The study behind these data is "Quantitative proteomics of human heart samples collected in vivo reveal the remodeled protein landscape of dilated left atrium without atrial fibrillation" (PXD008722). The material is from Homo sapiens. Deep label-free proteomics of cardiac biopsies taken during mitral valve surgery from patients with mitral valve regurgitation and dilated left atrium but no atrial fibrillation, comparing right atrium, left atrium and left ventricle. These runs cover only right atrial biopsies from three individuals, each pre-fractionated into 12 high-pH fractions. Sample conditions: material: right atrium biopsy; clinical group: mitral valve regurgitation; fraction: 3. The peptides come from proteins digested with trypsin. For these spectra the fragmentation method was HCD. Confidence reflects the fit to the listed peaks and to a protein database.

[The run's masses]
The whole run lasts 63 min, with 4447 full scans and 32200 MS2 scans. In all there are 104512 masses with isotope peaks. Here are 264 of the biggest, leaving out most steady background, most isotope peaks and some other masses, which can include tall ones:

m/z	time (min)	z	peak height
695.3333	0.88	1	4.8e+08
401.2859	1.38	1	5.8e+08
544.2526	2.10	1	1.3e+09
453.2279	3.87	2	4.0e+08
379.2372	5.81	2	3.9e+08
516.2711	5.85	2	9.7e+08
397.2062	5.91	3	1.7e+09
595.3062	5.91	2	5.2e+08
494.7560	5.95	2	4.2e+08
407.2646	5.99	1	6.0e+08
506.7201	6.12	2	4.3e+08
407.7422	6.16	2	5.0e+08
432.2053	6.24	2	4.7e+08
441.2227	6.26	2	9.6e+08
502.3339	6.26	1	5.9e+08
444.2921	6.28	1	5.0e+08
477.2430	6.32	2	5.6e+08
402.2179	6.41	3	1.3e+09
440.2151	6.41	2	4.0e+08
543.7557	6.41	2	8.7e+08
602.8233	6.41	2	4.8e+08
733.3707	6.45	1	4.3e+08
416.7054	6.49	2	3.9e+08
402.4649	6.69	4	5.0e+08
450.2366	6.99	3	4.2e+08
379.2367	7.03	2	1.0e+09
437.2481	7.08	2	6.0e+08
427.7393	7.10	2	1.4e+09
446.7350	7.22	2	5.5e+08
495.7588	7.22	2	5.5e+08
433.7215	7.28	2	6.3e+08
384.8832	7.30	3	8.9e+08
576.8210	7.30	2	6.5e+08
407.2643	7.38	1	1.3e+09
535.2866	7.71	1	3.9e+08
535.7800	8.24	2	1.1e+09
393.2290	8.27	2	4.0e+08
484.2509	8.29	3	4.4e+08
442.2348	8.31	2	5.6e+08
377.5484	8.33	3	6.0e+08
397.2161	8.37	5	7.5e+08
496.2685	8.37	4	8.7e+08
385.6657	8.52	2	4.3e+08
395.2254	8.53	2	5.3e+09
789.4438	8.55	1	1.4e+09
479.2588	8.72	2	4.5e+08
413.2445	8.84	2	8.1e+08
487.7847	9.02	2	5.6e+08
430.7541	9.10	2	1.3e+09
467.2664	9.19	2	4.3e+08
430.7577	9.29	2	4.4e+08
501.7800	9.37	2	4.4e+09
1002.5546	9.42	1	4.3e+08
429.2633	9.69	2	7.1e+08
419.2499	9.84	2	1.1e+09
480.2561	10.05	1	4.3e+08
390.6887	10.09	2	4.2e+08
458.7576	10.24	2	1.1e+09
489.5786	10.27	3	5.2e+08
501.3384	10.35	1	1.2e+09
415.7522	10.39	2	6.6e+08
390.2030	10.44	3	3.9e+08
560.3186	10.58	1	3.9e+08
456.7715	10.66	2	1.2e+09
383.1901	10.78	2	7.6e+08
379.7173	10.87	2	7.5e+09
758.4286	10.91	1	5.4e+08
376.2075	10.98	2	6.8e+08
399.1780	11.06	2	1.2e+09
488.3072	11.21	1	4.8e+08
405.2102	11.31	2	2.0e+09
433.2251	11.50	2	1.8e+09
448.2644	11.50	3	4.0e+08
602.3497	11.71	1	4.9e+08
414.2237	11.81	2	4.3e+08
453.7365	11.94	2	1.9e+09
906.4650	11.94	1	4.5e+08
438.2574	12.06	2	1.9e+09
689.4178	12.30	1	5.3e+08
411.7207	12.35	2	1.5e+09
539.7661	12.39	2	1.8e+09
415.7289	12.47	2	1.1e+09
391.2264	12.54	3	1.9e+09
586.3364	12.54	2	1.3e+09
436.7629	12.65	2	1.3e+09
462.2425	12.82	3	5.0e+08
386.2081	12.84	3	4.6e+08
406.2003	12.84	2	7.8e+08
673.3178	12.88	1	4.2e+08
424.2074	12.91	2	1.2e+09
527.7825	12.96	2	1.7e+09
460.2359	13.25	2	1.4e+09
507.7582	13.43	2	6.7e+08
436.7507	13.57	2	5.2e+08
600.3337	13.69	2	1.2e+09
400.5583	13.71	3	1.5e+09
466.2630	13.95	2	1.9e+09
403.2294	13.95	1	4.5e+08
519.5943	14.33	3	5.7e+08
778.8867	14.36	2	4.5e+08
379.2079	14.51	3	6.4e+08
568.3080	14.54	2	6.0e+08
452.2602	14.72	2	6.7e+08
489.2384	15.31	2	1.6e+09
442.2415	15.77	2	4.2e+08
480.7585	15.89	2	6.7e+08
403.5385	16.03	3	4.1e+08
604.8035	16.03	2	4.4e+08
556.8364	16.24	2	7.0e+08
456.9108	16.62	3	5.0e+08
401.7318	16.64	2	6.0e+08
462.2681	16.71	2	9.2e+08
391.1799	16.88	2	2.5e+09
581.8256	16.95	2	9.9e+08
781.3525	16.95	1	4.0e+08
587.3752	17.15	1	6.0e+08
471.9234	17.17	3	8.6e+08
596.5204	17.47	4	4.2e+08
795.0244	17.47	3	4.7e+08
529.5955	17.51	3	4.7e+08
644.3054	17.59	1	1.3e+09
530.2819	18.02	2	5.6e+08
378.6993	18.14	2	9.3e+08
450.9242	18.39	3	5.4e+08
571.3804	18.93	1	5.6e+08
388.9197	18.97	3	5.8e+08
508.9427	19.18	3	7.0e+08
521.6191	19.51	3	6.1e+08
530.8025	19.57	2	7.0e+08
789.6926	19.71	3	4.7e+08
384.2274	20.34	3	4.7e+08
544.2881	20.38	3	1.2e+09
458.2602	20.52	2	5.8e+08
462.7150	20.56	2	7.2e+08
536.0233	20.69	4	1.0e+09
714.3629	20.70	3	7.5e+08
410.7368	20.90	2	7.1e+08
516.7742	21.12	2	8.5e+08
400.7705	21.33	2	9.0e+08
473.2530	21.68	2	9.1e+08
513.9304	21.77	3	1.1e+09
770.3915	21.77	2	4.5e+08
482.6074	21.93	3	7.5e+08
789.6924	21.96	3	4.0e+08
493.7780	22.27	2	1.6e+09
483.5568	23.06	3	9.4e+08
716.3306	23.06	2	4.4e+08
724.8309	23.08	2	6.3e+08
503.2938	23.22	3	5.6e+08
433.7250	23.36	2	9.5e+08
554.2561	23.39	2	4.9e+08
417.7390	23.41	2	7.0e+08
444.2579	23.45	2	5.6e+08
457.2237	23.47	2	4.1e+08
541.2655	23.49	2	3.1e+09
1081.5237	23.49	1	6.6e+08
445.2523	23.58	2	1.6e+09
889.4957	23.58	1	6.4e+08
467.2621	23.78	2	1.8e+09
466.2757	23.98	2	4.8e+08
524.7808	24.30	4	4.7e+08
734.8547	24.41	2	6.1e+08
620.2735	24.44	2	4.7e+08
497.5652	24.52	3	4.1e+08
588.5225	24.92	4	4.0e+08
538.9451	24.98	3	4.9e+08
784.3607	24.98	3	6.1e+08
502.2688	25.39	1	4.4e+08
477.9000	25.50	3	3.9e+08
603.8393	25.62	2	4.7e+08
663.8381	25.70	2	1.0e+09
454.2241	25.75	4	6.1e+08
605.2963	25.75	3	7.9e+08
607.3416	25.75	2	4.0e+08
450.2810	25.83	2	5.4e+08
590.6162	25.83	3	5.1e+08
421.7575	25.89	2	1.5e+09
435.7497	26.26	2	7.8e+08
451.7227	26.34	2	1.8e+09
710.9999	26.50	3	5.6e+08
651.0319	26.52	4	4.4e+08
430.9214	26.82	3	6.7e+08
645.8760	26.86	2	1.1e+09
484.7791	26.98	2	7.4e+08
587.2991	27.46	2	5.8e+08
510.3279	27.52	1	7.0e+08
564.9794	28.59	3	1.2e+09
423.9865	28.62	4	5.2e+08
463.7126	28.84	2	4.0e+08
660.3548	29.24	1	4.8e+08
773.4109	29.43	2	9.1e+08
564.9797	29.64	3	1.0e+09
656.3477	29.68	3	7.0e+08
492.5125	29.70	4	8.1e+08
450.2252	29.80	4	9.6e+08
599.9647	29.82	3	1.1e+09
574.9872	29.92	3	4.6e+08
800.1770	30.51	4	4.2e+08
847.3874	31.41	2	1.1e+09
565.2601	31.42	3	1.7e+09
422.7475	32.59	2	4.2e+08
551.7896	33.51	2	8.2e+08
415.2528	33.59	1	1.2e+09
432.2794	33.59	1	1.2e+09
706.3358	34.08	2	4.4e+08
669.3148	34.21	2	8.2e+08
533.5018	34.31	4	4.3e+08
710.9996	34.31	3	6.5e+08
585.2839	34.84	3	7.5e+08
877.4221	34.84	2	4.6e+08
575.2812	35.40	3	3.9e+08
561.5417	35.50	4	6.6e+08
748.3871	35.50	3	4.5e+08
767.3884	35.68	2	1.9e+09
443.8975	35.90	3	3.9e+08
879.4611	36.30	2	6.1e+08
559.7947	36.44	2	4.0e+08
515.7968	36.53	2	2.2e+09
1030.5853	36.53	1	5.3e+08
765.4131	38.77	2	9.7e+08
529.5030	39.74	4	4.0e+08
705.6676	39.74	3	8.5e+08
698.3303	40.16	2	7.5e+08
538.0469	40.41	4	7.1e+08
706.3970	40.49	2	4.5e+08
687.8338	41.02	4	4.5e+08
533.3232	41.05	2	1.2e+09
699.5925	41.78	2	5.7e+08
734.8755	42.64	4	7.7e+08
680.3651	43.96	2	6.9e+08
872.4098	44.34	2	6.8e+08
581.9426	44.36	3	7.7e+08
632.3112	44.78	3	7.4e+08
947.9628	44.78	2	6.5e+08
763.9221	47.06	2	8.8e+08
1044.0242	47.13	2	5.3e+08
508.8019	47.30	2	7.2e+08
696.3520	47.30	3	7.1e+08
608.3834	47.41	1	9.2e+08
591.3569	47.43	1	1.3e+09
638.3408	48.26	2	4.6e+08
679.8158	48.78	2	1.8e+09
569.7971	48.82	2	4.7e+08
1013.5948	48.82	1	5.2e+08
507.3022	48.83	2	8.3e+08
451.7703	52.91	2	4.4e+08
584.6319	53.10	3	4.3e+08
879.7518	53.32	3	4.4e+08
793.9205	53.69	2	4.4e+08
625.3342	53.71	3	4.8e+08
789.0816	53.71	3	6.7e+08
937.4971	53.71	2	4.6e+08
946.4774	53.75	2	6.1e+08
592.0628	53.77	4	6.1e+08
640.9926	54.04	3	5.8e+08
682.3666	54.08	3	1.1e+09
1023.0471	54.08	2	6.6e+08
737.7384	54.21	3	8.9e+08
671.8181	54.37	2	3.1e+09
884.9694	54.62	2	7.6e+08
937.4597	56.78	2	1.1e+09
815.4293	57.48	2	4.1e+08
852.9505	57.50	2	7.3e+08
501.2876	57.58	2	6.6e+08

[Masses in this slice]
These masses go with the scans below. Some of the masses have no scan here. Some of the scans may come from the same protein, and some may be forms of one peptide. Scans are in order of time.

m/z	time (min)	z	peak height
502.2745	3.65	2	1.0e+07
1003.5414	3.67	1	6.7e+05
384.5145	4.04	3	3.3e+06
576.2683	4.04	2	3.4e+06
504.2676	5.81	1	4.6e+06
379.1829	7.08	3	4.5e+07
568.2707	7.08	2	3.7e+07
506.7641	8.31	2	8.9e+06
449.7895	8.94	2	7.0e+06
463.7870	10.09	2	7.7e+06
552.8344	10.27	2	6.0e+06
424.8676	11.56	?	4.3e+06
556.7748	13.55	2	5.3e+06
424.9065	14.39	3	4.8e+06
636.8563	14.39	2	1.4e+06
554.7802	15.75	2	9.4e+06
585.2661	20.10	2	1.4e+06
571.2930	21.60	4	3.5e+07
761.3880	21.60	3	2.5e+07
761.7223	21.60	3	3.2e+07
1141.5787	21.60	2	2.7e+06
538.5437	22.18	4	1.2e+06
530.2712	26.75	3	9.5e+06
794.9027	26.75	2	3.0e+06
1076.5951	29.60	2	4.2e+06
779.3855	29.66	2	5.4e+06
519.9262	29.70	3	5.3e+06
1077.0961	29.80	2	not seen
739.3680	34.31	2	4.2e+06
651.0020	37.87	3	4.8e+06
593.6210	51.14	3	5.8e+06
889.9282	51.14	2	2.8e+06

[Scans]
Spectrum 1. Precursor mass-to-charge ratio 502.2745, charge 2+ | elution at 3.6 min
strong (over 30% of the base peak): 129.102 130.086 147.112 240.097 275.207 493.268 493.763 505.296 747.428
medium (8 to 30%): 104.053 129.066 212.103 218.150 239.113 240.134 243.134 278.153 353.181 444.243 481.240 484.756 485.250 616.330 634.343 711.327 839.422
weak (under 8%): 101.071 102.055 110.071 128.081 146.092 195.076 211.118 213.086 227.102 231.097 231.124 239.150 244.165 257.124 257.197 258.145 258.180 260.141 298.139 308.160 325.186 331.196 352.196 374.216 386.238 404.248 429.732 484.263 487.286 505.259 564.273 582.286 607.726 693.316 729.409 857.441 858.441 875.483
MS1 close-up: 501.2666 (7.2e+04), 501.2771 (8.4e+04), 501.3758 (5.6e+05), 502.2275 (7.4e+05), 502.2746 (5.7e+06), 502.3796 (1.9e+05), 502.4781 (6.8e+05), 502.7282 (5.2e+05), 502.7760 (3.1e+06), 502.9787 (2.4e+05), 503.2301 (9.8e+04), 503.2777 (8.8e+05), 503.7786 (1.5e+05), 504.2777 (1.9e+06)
Interpretation: QQLETEKK
Probability correct: 0.99
Other contenders: none found
From: Ezrin (EZR, P15311)
Peak assignments: a1 (101.071), imm E (102.055), y1-H2O (129.102), y1-NH3 (130.086), y1 (147.112), internal-ET-H2O (213.086), internal-ET (231.097), b2-H2O (239.113), b2-NH3 (240.097), internal-EK-H2O (240.134), internal-LE (243.134), b2 (257.124), y2-H2O (257.197), internal-EK (258.145), y2-NH3 (258.180), y2 (275.207), b3-H2O (352.196), b3-NH3 (353.181), y6++ (374.216), y3-H2O (386.238), y3 (404.248), y7-NH3++ (429.732), b4-H2O (481.240), y4-H2O (487.286), p-H2O++ (493.268), p-NH3++ (493.763), y4 (505.296), b5-H2O (582.286), y5-H2O (616.330), y5 (634.343), b6-H2O (711.327), y6-H2O (729.409), y6 (747.428), b7-H2O (839.422), b7 (857.441), y7 (875.483)

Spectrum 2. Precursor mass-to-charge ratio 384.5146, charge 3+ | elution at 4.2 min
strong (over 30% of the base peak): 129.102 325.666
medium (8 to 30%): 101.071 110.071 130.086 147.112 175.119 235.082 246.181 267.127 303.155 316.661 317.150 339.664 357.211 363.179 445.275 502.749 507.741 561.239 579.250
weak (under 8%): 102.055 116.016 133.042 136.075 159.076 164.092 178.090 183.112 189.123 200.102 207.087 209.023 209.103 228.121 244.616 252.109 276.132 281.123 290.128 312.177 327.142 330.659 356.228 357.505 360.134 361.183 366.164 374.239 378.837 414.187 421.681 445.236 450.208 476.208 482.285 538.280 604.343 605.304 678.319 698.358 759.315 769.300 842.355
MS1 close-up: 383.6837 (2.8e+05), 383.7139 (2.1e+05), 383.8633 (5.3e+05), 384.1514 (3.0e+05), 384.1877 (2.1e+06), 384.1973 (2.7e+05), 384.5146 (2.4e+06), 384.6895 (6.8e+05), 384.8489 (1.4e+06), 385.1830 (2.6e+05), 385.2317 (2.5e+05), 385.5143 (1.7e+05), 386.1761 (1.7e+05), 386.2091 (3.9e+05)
Interpretation: M(ox)DRQC(cam)AQVK
Probability correct: 0.99
Other contenders: none found
From: Caveolae-associated protein 2 (CAVIN2, O95810)
Peak assignments: imm Q (101.071), y1-H2O (129.102), y1-NH3 (130.086), imm C(cam) (133.042), y1 (147.112), y2 (246.181), y5++ (303.155), y3-H2O (356.228), y3-NH3 (357.211), p-CH4SO+++ (363.179), y3 (374.239), p-NH3+++ (378.837), y7++ (445.236), y4 (445.275), y8++ (502.749), y5 (605.304), b7-CH4SO (842.355)

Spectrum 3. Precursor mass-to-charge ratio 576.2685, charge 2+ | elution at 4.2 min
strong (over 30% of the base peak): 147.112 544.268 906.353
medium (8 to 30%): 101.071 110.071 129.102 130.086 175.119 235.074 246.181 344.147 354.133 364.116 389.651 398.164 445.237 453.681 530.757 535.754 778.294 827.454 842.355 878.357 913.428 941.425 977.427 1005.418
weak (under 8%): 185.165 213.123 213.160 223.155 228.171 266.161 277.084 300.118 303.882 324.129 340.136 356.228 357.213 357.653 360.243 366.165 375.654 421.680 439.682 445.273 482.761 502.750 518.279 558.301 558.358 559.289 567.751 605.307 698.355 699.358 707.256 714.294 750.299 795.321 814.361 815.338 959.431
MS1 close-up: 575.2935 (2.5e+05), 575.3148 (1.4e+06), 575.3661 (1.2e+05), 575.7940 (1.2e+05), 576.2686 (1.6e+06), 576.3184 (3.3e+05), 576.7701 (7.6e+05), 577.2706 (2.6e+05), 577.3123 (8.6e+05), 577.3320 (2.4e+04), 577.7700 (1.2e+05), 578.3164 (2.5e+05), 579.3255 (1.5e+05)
Same neutral mass as scan 2, at another charge and at about the same time. Recurring here: scan 2's y1, y2, y4, y5, y7++ and y8++.
Interpretation: M(ox)DRQC(cam)AQVK
Probability correct: 0.99
Other contenders: none found
From: Caveolae-associated protein 2 (CAVIN2, O95810)
Peak assignments: imm Q (101.071), y1-H2O (129.102), y1-NH3 (130.086), y1 (147.112), y2-H2O (228.171), a2 (235.074), y2 (246.181), b5++ (354.133), y3-H2O (356.228), y3-NH3 (357.213), b6++ (389.651), y7++ (445.237), y4 (445.273), b7++ (453.681), y8++ (502.750), p-CH4SO++ (544.268), p-NH3++ (567.751), y5 (605.307), b5 (707.256), b6-CH4SO (714.294), a6 (750.299), b6 (778.294), b7-CH4SO (842.355), a7 (878.357), b7 (906.353), b8-CH4SO (941.425), a8 (977.427), b8 (1005.418)

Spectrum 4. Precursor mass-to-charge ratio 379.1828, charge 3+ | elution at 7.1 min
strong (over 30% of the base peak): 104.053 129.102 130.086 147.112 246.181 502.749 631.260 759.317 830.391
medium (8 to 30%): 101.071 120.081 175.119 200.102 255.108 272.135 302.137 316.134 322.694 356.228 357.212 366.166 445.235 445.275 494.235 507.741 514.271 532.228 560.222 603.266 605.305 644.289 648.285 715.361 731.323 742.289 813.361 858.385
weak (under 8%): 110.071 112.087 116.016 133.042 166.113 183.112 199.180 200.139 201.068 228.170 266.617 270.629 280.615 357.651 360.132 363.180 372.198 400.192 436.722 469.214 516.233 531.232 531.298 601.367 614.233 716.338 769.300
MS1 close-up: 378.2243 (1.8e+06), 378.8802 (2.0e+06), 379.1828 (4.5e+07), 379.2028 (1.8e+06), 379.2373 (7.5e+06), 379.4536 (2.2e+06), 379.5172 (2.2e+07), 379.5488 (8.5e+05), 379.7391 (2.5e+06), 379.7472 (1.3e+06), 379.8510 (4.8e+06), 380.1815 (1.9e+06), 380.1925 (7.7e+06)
Relative to scan 2, the neutral mass is about 16.00 Da lighter. The peaks in common include scan 2's y1, y2, y4, y5, y7++ and y8++.
Interpretation: MDRQC(cam)AQVK
Probability correct: 0.99
Other contenders: none found
From: Caveolae-associated protein 2 (CAVIN2, O95810)
Peak assignments: imm Q (101.071), imm M (104.053), imm R-NH3 (112.087), y1-H2O (129.102), y1-NH3 (130.086), imm C(cam) (133.042), y1 (147.112), internal-AQ (200.102), y2-H2O (228.170), y2 (246.181), internal-DR (272.135), y3-H2O (356.228), y3-NH3 (357.212), internal-QC(cam)A (360.132), internal-DRQ (400.192), y7-NH3++ (436.722), y7++ (445.235), y4 (445.275), y8-NH3++ (494.235), y8++ (502.749), internal-RQC(cam)A (516.233), b4 (531.232), internal-DRQC(cam) (560.222), y5 (605.305), y6-NH3 (716.338)

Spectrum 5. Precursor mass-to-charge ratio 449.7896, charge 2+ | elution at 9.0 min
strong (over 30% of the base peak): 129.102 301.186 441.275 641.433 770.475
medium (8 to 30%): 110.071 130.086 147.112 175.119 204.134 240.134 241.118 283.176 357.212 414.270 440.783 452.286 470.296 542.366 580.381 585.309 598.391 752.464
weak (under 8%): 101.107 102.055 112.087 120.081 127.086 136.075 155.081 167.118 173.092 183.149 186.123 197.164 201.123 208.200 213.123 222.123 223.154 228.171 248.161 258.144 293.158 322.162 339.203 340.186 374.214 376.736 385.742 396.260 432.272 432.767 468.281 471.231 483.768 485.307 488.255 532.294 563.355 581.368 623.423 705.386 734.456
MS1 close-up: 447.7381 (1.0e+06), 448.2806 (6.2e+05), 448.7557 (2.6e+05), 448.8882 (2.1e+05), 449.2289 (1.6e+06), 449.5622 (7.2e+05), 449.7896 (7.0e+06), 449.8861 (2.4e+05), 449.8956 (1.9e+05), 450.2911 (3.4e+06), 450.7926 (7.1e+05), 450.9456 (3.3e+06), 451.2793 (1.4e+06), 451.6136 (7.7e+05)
Interpretation: KEVKLPGK
Probability correct: 0.99
Other contenders: none found
From: Heterochromatin protein 1-binding protein 3 (HP1BP3, Q5SSJ5)
Peak assignments: a1 (101.107), imm E (102.055), internal-PG-CO (127.086), y1-H2O (129.102), y1-NH3 (130.086), y1 (147.112), internal-PG (155.081), y2-H2O (186.123), y2 (204.134), internal-VK (228.171), b2-H2O (240.134), b2-NH3 (241.118), b2 (258.144), y3-H2O (283.176), y3 (301.186), b3-H2O (339.203), b3-NH3 (340.186), b3 (357.212), b7++ (376.736), y7++ (385.742), y4-H2O (396.260), y4 (414.270), p-H2O++ (440.783), p-NH3++ (441.275), b4-NH3 (468.281), internal-EVKL (470.296), b4 (485.307), y5 (542.366), b5-H2O (580.381), b5-NH3 (581.368), b5 (598.391), y6 (641.433), b7-H2O (734.456), b7 (752.464), y7 (770.475)

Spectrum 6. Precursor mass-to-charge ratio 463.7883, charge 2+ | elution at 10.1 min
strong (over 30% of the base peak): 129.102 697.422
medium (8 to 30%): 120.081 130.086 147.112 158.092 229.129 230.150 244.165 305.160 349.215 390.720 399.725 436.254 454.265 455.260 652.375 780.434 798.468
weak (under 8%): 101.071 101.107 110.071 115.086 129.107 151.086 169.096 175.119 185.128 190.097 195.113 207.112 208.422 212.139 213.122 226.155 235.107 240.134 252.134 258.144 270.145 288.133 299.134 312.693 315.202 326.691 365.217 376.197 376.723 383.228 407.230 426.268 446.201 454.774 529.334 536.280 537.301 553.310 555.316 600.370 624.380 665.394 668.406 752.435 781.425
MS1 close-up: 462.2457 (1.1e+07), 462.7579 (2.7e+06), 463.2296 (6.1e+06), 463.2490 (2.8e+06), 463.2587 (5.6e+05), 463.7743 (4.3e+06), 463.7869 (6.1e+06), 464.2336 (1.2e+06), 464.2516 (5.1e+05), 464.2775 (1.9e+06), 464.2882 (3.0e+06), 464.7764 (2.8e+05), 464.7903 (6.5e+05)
Interpretation: KTPATLAPK
Probability correct: 0.99
Other contenders: none found
From: Nascent polypeptide-associated complex subunit alpha, muscle-specific form (NACA, E9PAV3)
Peak assignments: a1 (101.107), y1-H2O (129.102), y1-NH3 (130.086), y1 (147.112), b2-H2O (212.139), b2-NH3 (213.122), y2-H2O (226.155), b2 (230.150), y2 (244.165), internal-TPA-H2O (252.134), internal-TPA (270.145), y3 (315.202), y7++ (349.215), internal-PATL (383.228), internal-PATLA (454.265), y5 (529.334), y6 (600.370), b7-H2O (665.394), y7 (697.422), y8 (798.468)

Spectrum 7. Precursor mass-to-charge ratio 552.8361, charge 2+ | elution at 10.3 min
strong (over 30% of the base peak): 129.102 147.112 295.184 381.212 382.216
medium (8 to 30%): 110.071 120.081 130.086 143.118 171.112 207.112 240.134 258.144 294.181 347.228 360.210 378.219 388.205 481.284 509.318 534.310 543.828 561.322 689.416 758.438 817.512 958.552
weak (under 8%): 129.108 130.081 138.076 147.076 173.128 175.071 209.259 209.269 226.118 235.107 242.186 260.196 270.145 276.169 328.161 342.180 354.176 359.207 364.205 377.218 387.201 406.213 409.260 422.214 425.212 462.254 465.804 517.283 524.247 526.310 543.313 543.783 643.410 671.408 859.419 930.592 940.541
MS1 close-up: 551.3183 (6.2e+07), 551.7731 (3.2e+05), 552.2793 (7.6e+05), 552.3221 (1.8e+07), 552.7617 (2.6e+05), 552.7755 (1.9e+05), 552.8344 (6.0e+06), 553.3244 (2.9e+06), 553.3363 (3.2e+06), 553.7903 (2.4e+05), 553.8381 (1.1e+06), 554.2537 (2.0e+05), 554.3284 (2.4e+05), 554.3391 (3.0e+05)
Interpretation: SSLKKVDSLK
Probability correct: 0.99
Other contenders: none found
From: Caveolae-associated protein 2 (CAVIN2, O95810)
Peak assignments: y1-H2O (129.102), y1-NH3 (130.086), a2 (147.076), y1 (147.112), b2 (175.071), y2-H2O (242.186), y2 (260.196), b3-H2O (270.145), y3 (347.228), y7++ (409.260), y4 (462.254), y8++ (465.804), y9++ (509.318), y5-H2O (543.313), p-H2O++ (543.828), y5 (561.322), b6 (643.410), y6-H2O (671.408), y6 (689.416), b7 (758.438), y7 (817.512), y8 (930.592), b9-H2O (940.541), b9 (958.552)

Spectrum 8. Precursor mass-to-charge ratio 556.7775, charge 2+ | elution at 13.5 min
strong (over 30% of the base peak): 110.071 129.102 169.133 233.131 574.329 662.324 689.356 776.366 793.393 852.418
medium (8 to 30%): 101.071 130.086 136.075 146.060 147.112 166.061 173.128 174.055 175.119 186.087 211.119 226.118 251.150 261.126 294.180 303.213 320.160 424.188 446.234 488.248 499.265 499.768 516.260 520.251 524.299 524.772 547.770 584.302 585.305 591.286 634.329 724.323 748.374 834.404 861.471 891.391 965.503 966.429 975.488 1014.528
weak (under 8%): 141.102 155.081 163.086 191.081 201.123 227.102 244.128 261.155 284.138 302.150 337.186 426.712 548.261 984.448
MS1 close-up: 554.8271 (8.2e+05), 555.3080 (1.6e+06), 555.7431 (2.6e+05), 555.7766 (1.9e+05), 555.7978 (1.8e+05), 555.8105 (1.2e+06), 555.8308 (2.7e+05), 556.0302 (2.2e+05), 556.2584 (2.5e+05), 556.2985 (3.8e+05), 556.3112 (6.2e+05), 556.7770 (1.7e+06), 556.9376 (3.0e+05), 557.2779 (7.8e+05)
Interpretation: ARYEAANW(kyn)K
Probability correct: 0.90
Other contenders: none found
From: Proteasome subunit alpha type-6 (PSMA6, P60900)
Peak assignments: y1-H2O (129.102), y1-NH3 (130.086), imm Y (136.075), y1 (147.112), b2-NH3 (211.119), y2-NH3 (320.160), y2 (337.186), b4 (520.251), p-H2O++ (547.770), p-NH3++ (548.261), b5 (591.286), a6 (634.329), b6 (662.324), a7 (748.374), b7 (776.366)

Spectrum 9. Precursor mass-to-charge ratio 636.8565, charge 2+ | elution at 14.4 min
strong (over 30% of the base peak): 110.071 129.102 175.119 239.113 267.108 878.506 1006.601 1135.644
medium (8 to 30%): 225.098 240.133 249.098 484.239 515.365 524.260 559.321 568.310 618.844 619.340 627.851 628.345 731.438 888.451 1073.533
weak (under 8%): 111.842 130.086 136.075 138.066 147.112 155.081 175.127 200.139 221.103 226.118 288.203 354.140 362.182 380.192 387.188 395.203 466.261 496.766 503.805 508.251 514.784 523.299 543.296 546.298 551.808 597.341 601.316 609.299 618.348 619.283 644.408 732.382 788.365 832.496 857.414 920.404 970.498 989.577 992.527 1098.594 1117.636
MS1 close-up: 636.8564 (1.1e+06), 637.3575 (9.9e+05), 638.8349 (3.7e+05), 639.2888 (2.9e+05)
Interpretation: HEKFSEVLKR
Probability correct: 0.99
Other contenders: none found
From: Creatine kinase B-type (CKB, P12277)
Peak assignments: imm H (110.071), y1 (175.119), a2 (239.113), b2-H2O (249.098), b2 (267.108), b3 (395.203), y8++ (503.805), y4 (515.365), b4-H2O (524.260), y9-H2O++ (559.321), p-H2O++ (627.851), p-NH3++ (628.345), y5 (644.408), y6 (731.438), b7 (857.414), y7 (878.506), b8 (970.498), y8-NH3 (989.577), y8 (1006.601), b9 (1098.594), y9-H2O (1117.636), y9 (1135.644)

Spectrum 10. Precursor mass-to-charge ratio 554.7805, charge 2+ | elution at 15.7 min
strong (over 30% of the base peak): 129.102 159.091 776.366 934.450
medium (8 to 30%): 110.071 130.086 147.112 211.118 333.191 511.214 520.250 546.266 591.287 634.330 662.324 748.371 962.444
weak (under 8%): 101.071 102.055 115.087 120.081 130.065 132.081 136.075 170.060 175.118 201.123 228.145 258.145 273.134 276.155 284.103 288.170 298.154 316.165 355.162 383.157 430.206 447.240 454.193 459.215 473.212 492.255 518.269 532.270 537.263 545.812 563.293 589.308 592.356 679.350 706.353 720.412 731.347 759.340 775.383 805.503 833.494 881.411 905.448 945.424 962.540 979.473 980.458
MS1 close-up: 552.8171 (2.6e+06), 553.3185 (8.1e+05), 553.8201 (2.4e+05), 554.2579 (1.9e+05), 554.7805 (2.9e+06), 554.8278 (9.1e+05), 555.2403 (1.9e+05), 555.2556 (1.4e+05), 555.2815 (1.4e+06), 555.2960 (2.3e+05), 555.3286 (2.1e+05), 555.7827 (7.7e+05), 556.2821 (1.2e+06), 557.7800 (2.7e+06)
Relative to scan 8, the neutral mass is about 3.99 Da lighter. The peaks in common include scan 8's b4, b5, b6, b7 and y1. Shifted by that mass: scan 8's y2 to 333.191.
Interpretation: ARYEAANWK
Probability correct: 0.99
Other contenders: none found
From: Proteasome subunit alpha type-6 (PSMA6, P60900)
Peak assignments: imm E (102.055), y1-H2O (129.102), y1-NH3 (130.086), imm Y (136.075), y1 (147.112), imm W (159.091), b2-NH3 (211.118), b2 (228.145), y2-NH3 (316.165), y2 (333.191), y3-NH3 (430.206), b8-NH3++ (473.212), a4 (492.255), y4 (518.269), b4 (520.250), p-NH3++ (546.266), a5 (563.293), y5 (589.308), b5 (591.287), a6 (634.330), b6 (662.324), a7 (748.371), b7-NH3 (759.340), b7 (776.366), y7 (881.411), a8 (934.450), b8-NH3 (945.424), b8 (962.444)

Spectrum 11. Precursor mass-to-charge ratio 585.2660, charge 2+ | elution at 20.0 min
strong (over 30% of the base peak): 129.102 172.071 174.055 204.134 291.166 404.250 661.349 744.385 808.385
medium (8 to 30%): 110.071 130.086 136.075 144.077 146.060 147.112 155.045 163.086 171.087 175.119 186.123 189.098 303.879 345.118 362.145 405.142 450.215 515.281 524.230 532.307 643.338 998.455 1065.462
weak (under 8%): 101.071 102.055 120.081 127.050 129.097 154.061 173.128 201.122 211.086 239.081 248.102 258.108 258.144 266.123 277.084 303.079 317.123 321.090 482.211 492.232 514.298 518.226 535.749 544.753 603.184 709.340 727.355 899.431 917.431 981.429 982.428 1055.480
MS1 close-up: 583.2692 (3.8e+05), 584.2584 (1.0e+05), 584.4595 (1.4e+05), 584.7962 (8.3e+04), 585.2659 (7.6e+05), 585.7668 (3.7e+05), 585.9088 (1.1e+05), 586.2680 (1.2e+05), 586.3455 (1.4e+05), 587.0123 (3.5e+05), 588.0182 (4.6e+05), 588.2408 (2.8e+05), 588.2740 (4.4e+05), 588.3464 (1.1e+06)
Interpretation: NGW(kyn)M(ox)EQISGK
Probability correct: 0.90
Other contenders: none found
From: Heterochromatin protein 1-binding protein 3 (HP1BP3, Q5SSJ5)
Peak assignments: imm Q (101.071), imm E (102.055), y1-H2O (129.102), y1-NH3 (130.086), a2 (144.077), y1 (147.112), b2-H2O (154.061), b2-NH3 (155.045), b2 (172.071), internal-IS-CO (173.128), y2-H2O (186.123), internal-IS (201.122), y2 (204.134), internal-GW(kyn) (248.102), internal-EQ (258.108), y5-NH3++ (258.144), internal-M(ox)E (277.084), y3 (291.166), b3-NH3 (345.118), b3 (362.145), y4 (404.250), internal-M(ox)EQ (405.142), y5-H2O (514.298), y5-NH3 (515.281), internal-M(ox)EQI (518.226), y5 (532.307), y6-H2O (643.338), y6 (661.349), y7-CH4SO (744.385), y7 (808.385), y8-NH3 (981.429), y8-NH3 isotope (982.428), y8 (998.455), y9 (1055.480)

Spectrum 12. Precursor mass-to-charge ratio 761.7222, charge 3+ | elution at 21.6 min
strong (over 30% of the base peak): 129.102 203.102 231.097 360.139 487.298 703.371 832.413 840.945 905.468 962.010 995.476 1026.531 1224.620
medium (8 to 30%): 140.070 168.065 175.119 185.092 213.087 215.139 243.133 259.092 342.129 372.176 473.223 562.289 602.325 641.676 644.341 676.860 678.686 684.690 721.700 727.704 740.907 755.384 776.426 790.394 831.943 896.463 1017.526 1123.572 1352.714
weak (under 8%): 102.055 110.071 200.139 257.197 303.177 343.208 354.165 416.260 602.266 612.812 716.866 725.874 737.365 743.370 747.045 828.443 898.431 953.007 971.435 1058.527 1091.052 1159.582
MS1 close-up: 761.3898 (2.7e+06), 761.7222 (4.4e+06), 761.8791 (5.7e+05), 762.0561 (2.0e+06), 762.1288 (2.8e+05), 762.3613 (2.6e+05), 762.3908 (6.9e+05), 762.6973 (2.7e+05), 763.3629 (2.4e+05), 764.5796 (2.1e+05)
Interpretation: ANTEVAQWRTKYETDAIQR selected as M+3
Probability correct: 0.98
Other contenders: none found
From: Myosin-2 (MYH2, Q9UKX2)
Peak assignments: imm E (102.055), y1 (175.119), y2 (303.177), y3 (416.260), y4 (487.298), y9++ (562.289), y5 (602.325), y10++ (612.812), y6 (703.371), y7 (832.413), y8 (995.476), y9 (1123.572), y10 (1224.620)

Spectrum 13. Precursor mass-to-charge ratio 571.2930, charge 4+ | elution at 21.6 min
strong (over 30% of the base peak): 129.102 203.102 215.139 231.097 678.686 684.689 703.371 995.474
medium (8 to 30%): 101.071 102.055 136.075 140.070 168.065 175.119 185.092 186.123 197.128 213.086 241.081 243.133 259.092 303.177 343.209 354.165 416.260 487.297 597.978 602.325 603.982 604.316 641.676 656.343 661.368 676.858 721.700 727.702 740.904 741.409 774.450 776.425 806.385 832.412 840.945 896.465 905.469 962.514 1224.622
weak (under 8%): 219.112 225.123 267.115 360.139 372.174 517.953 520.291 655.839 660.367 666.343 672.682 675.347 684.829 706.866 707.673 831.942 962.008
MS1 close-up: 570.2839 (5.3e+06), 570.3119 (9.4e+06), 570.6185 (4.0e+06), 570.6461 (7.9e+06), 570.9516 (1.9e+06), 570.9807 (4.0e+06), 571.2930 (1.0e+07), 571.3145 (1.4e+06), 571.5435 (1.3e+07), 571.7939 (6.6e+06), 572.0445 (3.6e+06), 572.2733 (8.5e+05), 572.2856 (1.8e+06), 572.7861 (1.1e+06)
Interpretation: ANTEVAQWRTKYETDAIQR selected as M+2
Probability correct: 0.98
Other contenders: none found
From: Myosin-2 (MYH2, Q9UKX2)
Peak assignments: imm Q (101.071), imm E (102.055), imm Y (136.075), y1 (175.119), y2 (303.177), y3 (416.260), y4 (487.297), y5 (602.325), y6 (703.371), y7 (832.412), y8 (995.474), y10 (1224.622)

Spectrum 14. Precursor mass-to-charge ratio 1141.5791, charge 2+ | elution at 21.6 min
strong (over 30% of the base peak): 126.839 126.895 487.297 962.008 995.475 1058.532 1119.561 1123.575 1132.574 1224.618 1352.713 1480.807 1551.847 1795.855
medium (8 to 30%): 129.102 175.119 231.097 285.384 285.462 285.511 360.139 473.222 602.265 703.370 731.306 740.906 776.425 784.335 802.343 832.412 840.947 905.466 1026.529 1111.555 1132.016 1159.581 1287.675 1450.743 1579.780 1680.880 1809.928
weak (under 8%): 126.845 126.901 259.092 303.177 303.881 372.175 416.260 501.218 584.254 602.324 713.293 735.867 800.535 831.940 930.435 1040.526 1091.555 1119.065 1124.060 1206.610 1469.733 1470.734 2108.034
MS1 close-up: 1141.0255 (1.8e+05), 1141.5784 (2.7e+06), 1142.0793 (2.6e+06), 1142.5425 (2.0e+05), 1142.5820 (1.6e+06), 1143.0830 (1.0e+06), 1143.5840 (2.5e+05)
Interpretation: ANTEVAQWRTKYETDAIQR selected as M+2
Probability correct: 0.98
Other contenders: none found
From: Myosin-2 (MYH2, Q9UKX2)
Peak assignments: y1 (175.119), y2 (303.177), y3 (416.260), y4 (487.297), y5 (602.324), y6 (703.370), y7 (832.412), y8 (995.475), y9 (1123.575), y10-H2O (1206.610), y10 (1224.618)

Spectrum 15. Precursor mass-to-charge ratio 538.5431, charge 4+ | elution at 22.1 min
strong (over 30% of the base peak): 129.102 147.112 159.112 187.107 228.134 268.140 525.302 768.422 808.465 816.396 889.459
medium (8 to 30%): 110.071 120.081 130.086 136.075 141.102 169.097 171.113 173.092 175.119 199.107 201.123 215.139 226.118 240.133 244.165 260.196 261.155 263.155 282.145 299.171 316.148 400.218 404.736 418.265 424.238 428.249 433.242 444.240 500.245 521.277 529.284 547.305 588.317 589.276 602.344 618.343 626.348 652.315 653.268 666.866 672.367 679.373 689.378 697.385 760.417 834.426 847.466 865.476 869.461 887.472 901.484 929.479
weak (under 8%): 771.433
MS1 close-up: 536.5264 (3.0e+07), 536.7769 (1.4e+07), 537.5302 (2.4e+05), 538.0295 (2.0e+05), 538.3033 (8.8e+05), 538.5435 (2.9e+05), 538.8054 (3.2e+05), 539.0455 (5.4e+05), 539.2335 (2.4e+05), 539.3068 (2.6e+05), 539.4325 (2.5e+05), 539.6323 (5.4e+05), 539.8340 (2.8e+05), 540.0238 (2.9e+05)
Interpretation: GGLATPPHKGAPTTPAATPPSPK
Probability correct: 0.99
Other contenders: none found
From: Nascent polypeptide-associated complex subunit alpha, muscle-specific form (NACA, E9PAV3)
Peak assignments: imm H (110.071), y1-H2O (129.102), y1-NH3 (130.086), y1 (147.112), internal-GAP (226.118), b3 (228.134), internal-PAA (240.133), y2 (244.165), y5++ (263.155), internal-PPS (282.145), b4 (299.171), b5 (400.218), y9-H2O++ (424.238), y4 (428.249), y9++ (433.242), y5 (525.302), y6 (626.348), y7-H2O (679.373), y7 (697.385), y8 (768.422), y9-H2O (847.466), y9 (865.476)

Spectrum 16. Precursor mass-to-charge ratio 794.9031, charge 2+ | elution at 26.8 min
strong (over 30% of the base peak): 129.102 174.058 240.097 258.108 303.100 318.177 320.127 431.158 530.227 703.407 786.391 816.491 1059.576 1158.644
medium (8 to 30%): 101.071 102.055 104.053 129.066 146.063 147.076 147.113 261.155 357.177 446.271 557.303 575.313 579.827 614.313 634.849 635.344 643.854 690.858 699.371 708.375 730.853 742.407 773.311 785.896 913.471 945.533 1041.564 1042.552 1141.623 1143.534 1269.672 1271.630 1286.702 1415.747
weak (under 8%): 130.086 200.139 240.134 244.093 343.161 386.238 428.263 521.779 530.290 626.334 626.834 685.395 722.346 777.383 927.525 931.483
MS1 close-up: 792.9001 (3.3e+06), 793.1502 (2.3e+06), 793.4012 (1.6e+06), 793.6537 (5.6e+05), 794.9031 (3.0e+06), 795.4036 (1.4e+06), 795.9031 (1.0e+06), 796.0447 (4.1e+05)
Interpretation: (ac)-MEQVNELKEKGNK
Probability correct: 0.99
Other contenders: none found
From: Stress-induced-phosphoprotein 1 (STIP1, P31948)
Peak assignments: imm Q (101.071), imm E (102.055), imm M (104.053), y1-H2O (129.102), y1-NH3 (130.086), a1 (146.063), y1 (147.113), b1 (174.058), internal-EQ-H2O (240.097), internal-NE (244.093), internal-EQ (258.108), y2 (261.155), b2 (303.100), y3 (318.177), internal-VNE (343.161), internal-EQV (357.177), internal-KEK (386.238), y4-H2O (428.263), b3 (431.158), y4 (446.271), y9-NH3++ (521.779), b4 (530.227), y9++ (530.290), y5-H2O (557.303), y5 (575.313), y10++ (579.827), y11-H2O++ (634.849), y11-NH3++ (635.344), y11++ (643.854), y6-H2O (685.395), y12-H2O++ (699.371), y6 (703.407), y12++ (708.375), b6 (773.311), p-H2O++ (785.896), p-NH3++ (786.391), y7 (816.491), y8-H2O (927.525), y8 (945.533), y9-H2O (1041.564), y9-NH3 (1042.552), y9 (1059.576), y10-NH3 (1141.623), b9 (1143.534), y10 (1158.644), y11-NH3 (1269.672), b10 (1271.630), y11 (1286.702), y12 (1415.747)

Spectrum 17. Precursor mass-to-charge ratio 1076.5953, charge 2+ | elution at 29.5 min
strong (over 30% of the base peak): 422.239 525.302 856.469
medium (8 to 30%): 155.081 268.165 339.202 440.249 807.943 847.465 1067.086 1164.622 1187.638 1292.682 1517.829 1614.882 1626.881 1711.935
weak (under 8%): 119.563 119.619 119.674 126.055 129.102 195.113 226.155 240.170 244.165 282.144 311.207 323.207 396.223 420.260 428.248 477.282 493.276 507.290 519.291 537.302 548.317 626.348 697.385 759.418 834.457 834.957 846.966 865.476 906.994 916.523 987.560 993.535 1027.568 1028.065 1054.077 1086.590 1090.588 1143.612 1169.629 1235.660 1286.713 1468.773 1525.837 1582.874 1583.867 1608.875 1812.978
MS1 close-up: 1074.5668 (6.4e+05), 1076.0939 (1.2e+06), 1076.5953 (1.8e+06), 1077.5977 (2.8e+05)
Interpretation: GGLATPHPKGAPTTPAATPPSPK selected as M+1
Probability correct: 0.60
Other contenders: GGLATPPHKGAPTTPAATPPSPK selected as M+1 0.15; another sequence or form 0.25
The peaks leave doubt about the order of one residue pair.
Peak assignments, assuming the first: y1-H2O (129.102), y2-H2O (226.155), y2 (244.165), internal-PPS (282.144), y4 (428.248), y5-H2O (507.290), y5 (525.302), y6 (626.348), y7 (697.385), y16++ (759.418), y9-H2O (847.465), y9 (865.476), y12 (1164.622), y13 (1235.660), y14 (1292.682), y16 (1517.829)

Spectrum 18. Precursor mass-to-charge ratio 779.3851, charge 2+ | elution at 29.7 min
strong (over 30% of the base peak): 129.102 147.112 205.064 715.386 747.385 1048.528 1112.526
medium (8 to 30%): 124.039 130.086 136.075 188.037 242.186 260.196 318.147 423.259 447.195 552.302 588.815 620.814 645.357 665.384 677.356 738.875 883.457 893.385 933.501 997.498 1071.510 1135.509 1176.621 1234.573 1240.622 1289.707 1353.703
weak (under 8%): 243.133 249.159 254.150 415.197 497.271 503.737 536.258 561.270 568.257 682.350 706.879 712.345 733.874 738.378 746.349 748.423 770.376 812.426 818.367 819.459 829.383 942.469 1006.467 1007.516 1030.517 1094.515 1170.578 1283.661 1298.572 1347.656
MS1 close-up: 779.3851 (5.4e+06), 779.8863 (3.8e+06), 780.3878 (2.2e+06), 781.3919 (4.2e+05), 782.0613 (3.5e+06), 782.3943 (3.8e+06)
Interpretation: GM(ox)LKDNAM(ox)LEYLK
Probability correct: 0.99
Other contenders: none found
From: Ezrin (EZR, P15311)
Peak assignments: y1-H2O (129.102), y1-NH3 (130.086), imm Y (136.075), y1 (147.112), b2 (205.064), y2-H2O (242.186), internal-LE (243.133), b3-CH4SO (254.150), y2 (260.196), b3 (318.147), y3 (423.259), b8++ (447.195), b5-CH4SO (497.271), b9++ (503.737), y4 (552.302), b5 (561.270), b10++ (568.257), y10-CH4SO++ (588.815), y10++ (620.814), y11-CH4SO++ (645.357), y5 (665.384), y11++ (677.356), b7-CH4SO (682.350), b7 (746.349), p-CH4SO++ (747.385), y6-CH4SO (748.423), p-H2O++ (770.376), y6 (812.426), y7-CH4SO (819.459), b8-CH4SO (829.383), y7 (883.457), b8 (893.385), y8-CH4SO (933.501), b9-CH4SO (942.469), y8 (997.498), b9 (1006.467), y9-CH4SO (1048.528), b10-CH4SO (1071.510), y9-H2O (1094.515), y9 (1112.526), b10 (1135.509), y10-CH4SO (1176.621), b11-CH4SO (1234.573), y10 (1240.622), y11-CH4SO (1289.707), b11 (1298.572), b12-CH4SO (1347.656), y11 (1353.703)

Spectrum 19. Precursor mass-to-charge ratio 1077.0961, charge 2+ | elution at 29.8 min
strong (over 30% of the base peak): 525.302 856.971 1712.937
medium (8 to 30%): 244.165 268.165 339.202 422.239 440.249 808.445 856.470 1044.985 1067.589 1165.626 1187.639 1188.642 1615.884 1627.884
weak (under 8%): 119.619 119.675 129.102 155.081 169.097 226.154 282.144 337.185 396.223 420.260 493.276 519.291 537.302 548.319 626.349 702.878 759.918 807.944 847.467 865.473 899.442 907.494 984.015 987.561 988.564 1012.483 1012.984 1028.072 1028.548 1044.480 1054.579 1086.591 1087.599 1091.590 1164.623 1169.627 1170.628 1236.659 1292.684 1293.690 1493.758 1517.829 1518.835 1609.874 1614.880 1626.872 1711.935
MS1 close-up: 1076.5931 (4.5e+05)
Interpretation: GGLATPPHKGAPTTPAATPPSPK selected as M+2
Probability correct: 0.75
Other contenders: another sequence or form 0.25
From: Nascent polypeptide-associated complex subunit alpha, muscle-specific form (NACA, E9PAV3), if the peptide is right
Peak assignments: y1-H2O (129.102), y2-H2O (226.154), y2 (244.165), y5 (525.302), y6 (626.349), y9-H2O (847.467), y9 (865.473), y12 (1164.623), y12 isotope (1165.626), y14 (1292.684), y14 isotope (1293.690)

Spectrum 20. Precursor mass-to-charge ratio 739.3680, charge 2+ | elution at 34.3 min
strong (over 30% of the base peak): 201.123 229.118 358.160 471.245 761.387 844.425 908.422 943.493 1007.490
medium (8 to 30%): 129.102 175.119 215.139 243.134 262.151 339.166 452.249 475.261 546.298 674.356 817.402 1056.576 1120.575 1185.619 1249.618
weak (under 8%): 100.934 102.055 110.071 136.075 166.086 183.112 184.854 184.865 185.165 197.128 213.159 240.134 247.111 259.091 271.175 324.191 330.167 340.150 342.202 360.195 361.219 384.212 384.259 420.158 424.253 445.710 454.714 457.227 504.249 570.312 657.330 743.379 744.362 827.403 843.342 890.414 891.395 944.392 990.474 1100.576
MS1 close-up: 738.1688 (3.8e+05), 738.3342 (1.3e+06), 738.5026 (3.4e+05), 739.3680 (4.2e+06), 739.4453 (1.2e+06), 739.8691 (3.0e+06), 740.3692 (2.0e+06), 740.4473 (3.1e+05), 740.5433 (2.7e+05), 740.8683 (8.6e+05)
Interpretation: DIELVM(ox)SQANVSR
Probability correct: 0.99
Other contenders: none found
From: Nascent polypeptide-associated complex subunit alpha, muscle-specific form (NACA, E9PAV3)
Peak assignments: imm E (102.055), y1 (175.119), internal-LV-CO (185.165), a2 (201.123), internal-LV (213.159), internal-IE-CO (215.139), b2 (229.118), internal-IE (243.134), internal-VM(ox) (247.111), y2 (262.151), internal-ELV-H2O (324.191), a3 (330.167), b3-H2O (340.150), internal-ELV (342.202), b3 (358.160), internal-LVM(ox) (360.195), y3 (361.219), y8-H2O++ (445.710), y8++ (454.714), b4 (471.245), y4 (475.261), y9++ (504.249), y5 (546.298), b5 (570.312), y6-NH3 (657.330), y6 (674.356), y7-H2O (743.379), y7-NH3 (744.362), y7 (761.387), y8-CH4SO (844.425), y8-H2O (890.414), y8-NH3 (891.395), y8 (908.422), y9-CH4SO (943.493), y9-NH3 (990.474), y9 (1007.490), y10-CH4SO (1056.576), y10 (1120.575), y11-CH4SO (1185.619), y11 (1249.618)

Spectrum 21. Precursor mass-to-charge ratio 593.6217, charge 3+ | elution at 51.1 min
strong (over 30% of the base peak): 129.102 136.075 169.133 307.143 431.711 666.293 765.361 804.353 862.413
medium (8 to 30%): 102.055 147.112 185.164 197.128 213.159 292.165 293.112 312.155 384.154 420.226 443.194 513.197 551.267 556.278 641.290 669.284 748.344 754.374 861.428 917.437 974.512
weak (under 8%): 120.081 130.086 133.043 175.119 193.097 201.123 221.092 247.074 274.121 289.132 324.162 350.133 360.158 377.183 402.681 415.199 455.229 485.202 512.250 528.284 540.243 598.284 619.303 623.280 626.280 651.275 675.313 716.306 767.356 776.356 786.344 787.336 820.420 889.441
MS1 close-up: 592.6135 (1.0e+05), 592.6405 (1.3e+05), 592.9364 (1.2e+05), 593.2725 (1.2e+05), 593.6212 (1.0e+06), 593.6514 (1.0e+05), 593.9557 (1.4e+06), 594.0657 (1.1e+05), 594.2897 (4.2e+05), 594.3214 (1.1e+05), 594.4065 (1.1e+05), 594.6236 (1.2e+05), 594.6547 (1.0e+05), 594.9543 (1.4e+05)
Interpretation: YKYGYEIPVDMLC(cam)K
Probability correct: 0.99
Other contenders: none found
From: Proteasome subunit alpha type-6 (PSMA6, P60900)
Peak assignments: imm E (102.055), y1-H2O (129.102), y1-NH3 (130.086), imm C(cam) (133.043), imm Y (136.075), y1 (147.112), internal-PV-CO (169.133), internal-YG-CO (193.097), internal-PV (197.128), internal-YG (221.092), internal-DM (247.074), internal-LC(cam) (274.121), y2-H2O (289.132), b2 (292.165), internal-YE (293.112), y2 (307.143), internal-PVD (312.155), internal-GYE (350.133), internal-DML (360.158), internal-YGY (384.154), b6++ (402.681), y3 (420.226), y7++ (431.711), internal-PVDM (443.194), b3 (455.229), b4 (512.250), internal-YGYE (513.197), y4 (551.267), internal-PVDML (556.278), y5 (666.293), b5 (675.313), internal-PVDMLC(cam) (716.306), y6 (765.361), a6 (776.356), b6-H2O (786.344), b6 (804.353), y7 (862.413), a7 (889.441), b7 (917.437)

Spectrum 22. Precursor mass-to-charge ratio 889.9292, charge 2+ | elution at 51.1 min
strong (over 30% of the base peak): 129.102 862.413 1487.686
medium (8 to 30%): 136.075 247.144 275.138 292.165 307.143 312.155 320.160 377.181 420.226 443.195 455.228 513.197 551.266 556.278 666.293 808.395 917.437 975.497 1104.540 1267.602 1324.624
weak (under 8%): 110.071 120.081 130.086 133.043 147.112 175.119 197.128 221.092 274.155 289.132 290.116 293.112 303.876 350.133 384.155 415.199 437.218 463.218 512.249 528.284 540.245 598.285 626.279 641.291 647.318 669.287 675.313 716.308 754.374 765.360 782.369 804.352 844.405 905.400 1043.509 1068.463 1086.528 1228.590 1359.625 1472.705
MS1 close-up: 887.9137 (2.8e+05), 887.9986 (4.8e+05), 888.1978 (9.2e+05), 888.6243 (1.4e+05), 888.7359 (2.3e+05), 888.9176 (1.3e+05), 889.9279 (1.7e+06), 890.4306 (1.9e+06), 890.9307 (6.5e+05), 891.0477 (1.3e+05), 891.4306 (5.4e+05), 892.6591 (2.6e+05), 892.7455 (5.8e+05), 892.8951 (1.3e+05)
The same neutral mass as scan 21, in a different charge state and at about the same time. Shared peaks include that scan's b7, y1, y2, y3, y4, y5, y6 and y7.
Interpretation: YKYGYEIPVDMLC(cam)K
Probability correct: 0.99
Other contenders: none found
From: Proteasome subunit alpha type-6 (PSMA6, P60900)
Peak assignments: y1-H2O (129.102), y1-NH3 (130.086), imm C(cam) (133.043), imm Y (136.075), y1 (147.112), internal-PV (197.128), internal-YG (221.092), b2-H2O (274.155), b2-NH3 (275.138), y2-H2O (289.132), y2-NH3 (290.116), b2 (292.165), internal-YE (293.112), y2 (307.143), internal-PVD (312.155), internal-GYE (350.133), internal-YGY (384.155), y3 (420.226), b3-H2O (437.218), internal-PVDM (443.195), b3 (455.228), internal-GYEI (463.218), b4 (512.249), internal-YGYE (513.197), y4 (551.266), internal-PVDML (556.278), a5 (647.318), y5 (666.293), b5 (675.313), internal-PVDMLC(cam) (716.308), y6 (765.360), b6 (804.352), y13++ (808.395), y7-H2O (844.405), y7 (862.413), b7 (917.437), y8 (975.497), y9-H2O (1086.528), y9 (1104.540), b10 (1228.590), y10 (1267.602), y11 (1324.624), b11 (1359.625), b12 (1472.705), y12 (1487.686)

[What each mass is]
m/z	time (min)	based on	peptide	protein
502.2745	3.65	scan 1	QQLETEKK	EZR
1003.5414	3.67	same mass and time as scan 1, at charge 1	QQLETEKK	EZR
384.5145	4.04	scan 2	M(ox)DRQC(cam)AQVK	CAVIN2
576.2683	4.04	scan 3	M(ox)DRQC(cam)AQVK	CAVIN2
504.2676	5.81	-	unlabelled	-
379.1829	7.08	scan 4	MDRQC(cam)AQVK	CAVIN2
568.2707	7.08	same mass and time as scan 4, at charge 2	MDRQC(cam)AQVK	CAVIN2
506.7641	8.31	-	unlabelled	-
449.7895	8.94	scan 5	KEVKLPGK	HP1BP3
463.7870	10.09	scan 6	KTPATLAPK	NACA
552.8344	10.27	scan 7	SSLKKVDSLK	CAVIN2
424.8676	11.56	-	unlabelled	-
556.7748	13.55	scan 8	ARYEAANW(kyn)K	PSMA6
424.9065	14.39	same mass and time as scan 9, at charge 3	HEKFSEVLKR	CKB
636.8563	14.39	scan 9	HEKFSEVLKR	CKB
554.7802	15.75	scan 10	ARYEAANWK	PSMA6
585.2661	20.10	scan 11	NGW(kyn)M(ox)EQISGK	HP1BP3
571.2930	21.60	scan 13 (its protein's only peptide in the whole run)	ANTEVAQWRTKYETDAIQR selected as M+2	MYH2 (rests on one peptide)
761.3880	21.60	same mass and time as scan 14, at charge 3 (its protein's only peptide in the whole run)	ANTEVAQWRTKYETDAIQR selected as M+2	MYH2 (rests on one peptide)
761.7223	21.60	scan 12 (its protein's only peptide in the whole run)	ANTEVAQWRTKYETDAIQR selected as M+3	MYH2 (rests on one peptide)
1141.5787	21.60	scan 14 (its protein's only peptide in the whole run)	ANTEVAQWRTKYETDAIQR selected as M+2	MYH2 (rests on one peptide)
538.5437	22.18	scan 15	GGLATPPHKGAPTTPAATPPSPK	NACA
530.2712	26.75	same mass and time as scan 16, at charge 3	(ac)-MEQVNELKEKGNK	STIP1
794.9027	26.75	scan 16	(ac)-MEQVNELKEKGNK	STIP1
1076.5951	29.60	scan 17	GGLATPHPKGAPTTPAATPPSPK selected as M+1 (uncertain)	-
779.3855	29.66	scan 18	GM(ox)LKDNAM(ox)LEYLK	EZR
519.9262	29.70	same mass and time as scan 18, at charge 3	GM(ox)LKDNAM(ox)LEYLK	EZR
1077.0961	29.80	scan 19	GGLATPPHKGAPTTPAATPPSPK selected as M+2 (uncertain)	NACA, if the peptide is right
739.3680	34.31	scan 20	DIELVM(ox)SQANVSR	NACA
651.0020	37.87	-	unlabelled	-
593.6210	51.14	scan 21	YKYGYEIPVDMLC(cam)K	PSMA6
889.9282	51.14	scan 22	YKYGYEIPVDMLC(cam)K	PSMA6

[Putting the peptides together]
- Scans 1 and 18: 2 peptides of Ezrin (EZR, P15311). These scans cover residues 181-193 and 321-328 of its 586 residues.
- Scans 2, 3, 4 and 7: 2 peptides of Caveolae-associated protein 2 (CAVIN2, O95810). These scans cover residues 132-140 and 234-243 of its 425 residues.
- Scans 5 and 11: 2 peptides of Heterochromatin protein 1-binding protein 3 (HP1BP3, Q5SSJ5). These scans cover residues 394-403 and 533-540 of its 553 residues.
- Scans 6, 15 and 20: 3 peptides of Nascent polypeptide-associated complex subunit alpha, muscle-specific form (NACA, E9PAV3). These scans cover residues 1115-1137, 1537-1545 and 2043-2055 of its 2078 residues. Scan 19 may belong here too.
- Scans 8, 10, 21 and 22: 2 peptides of Proteasome subunit alpha type-6 (PSMA6, P60900). These scans cover residues 94-116 of its 246 residues.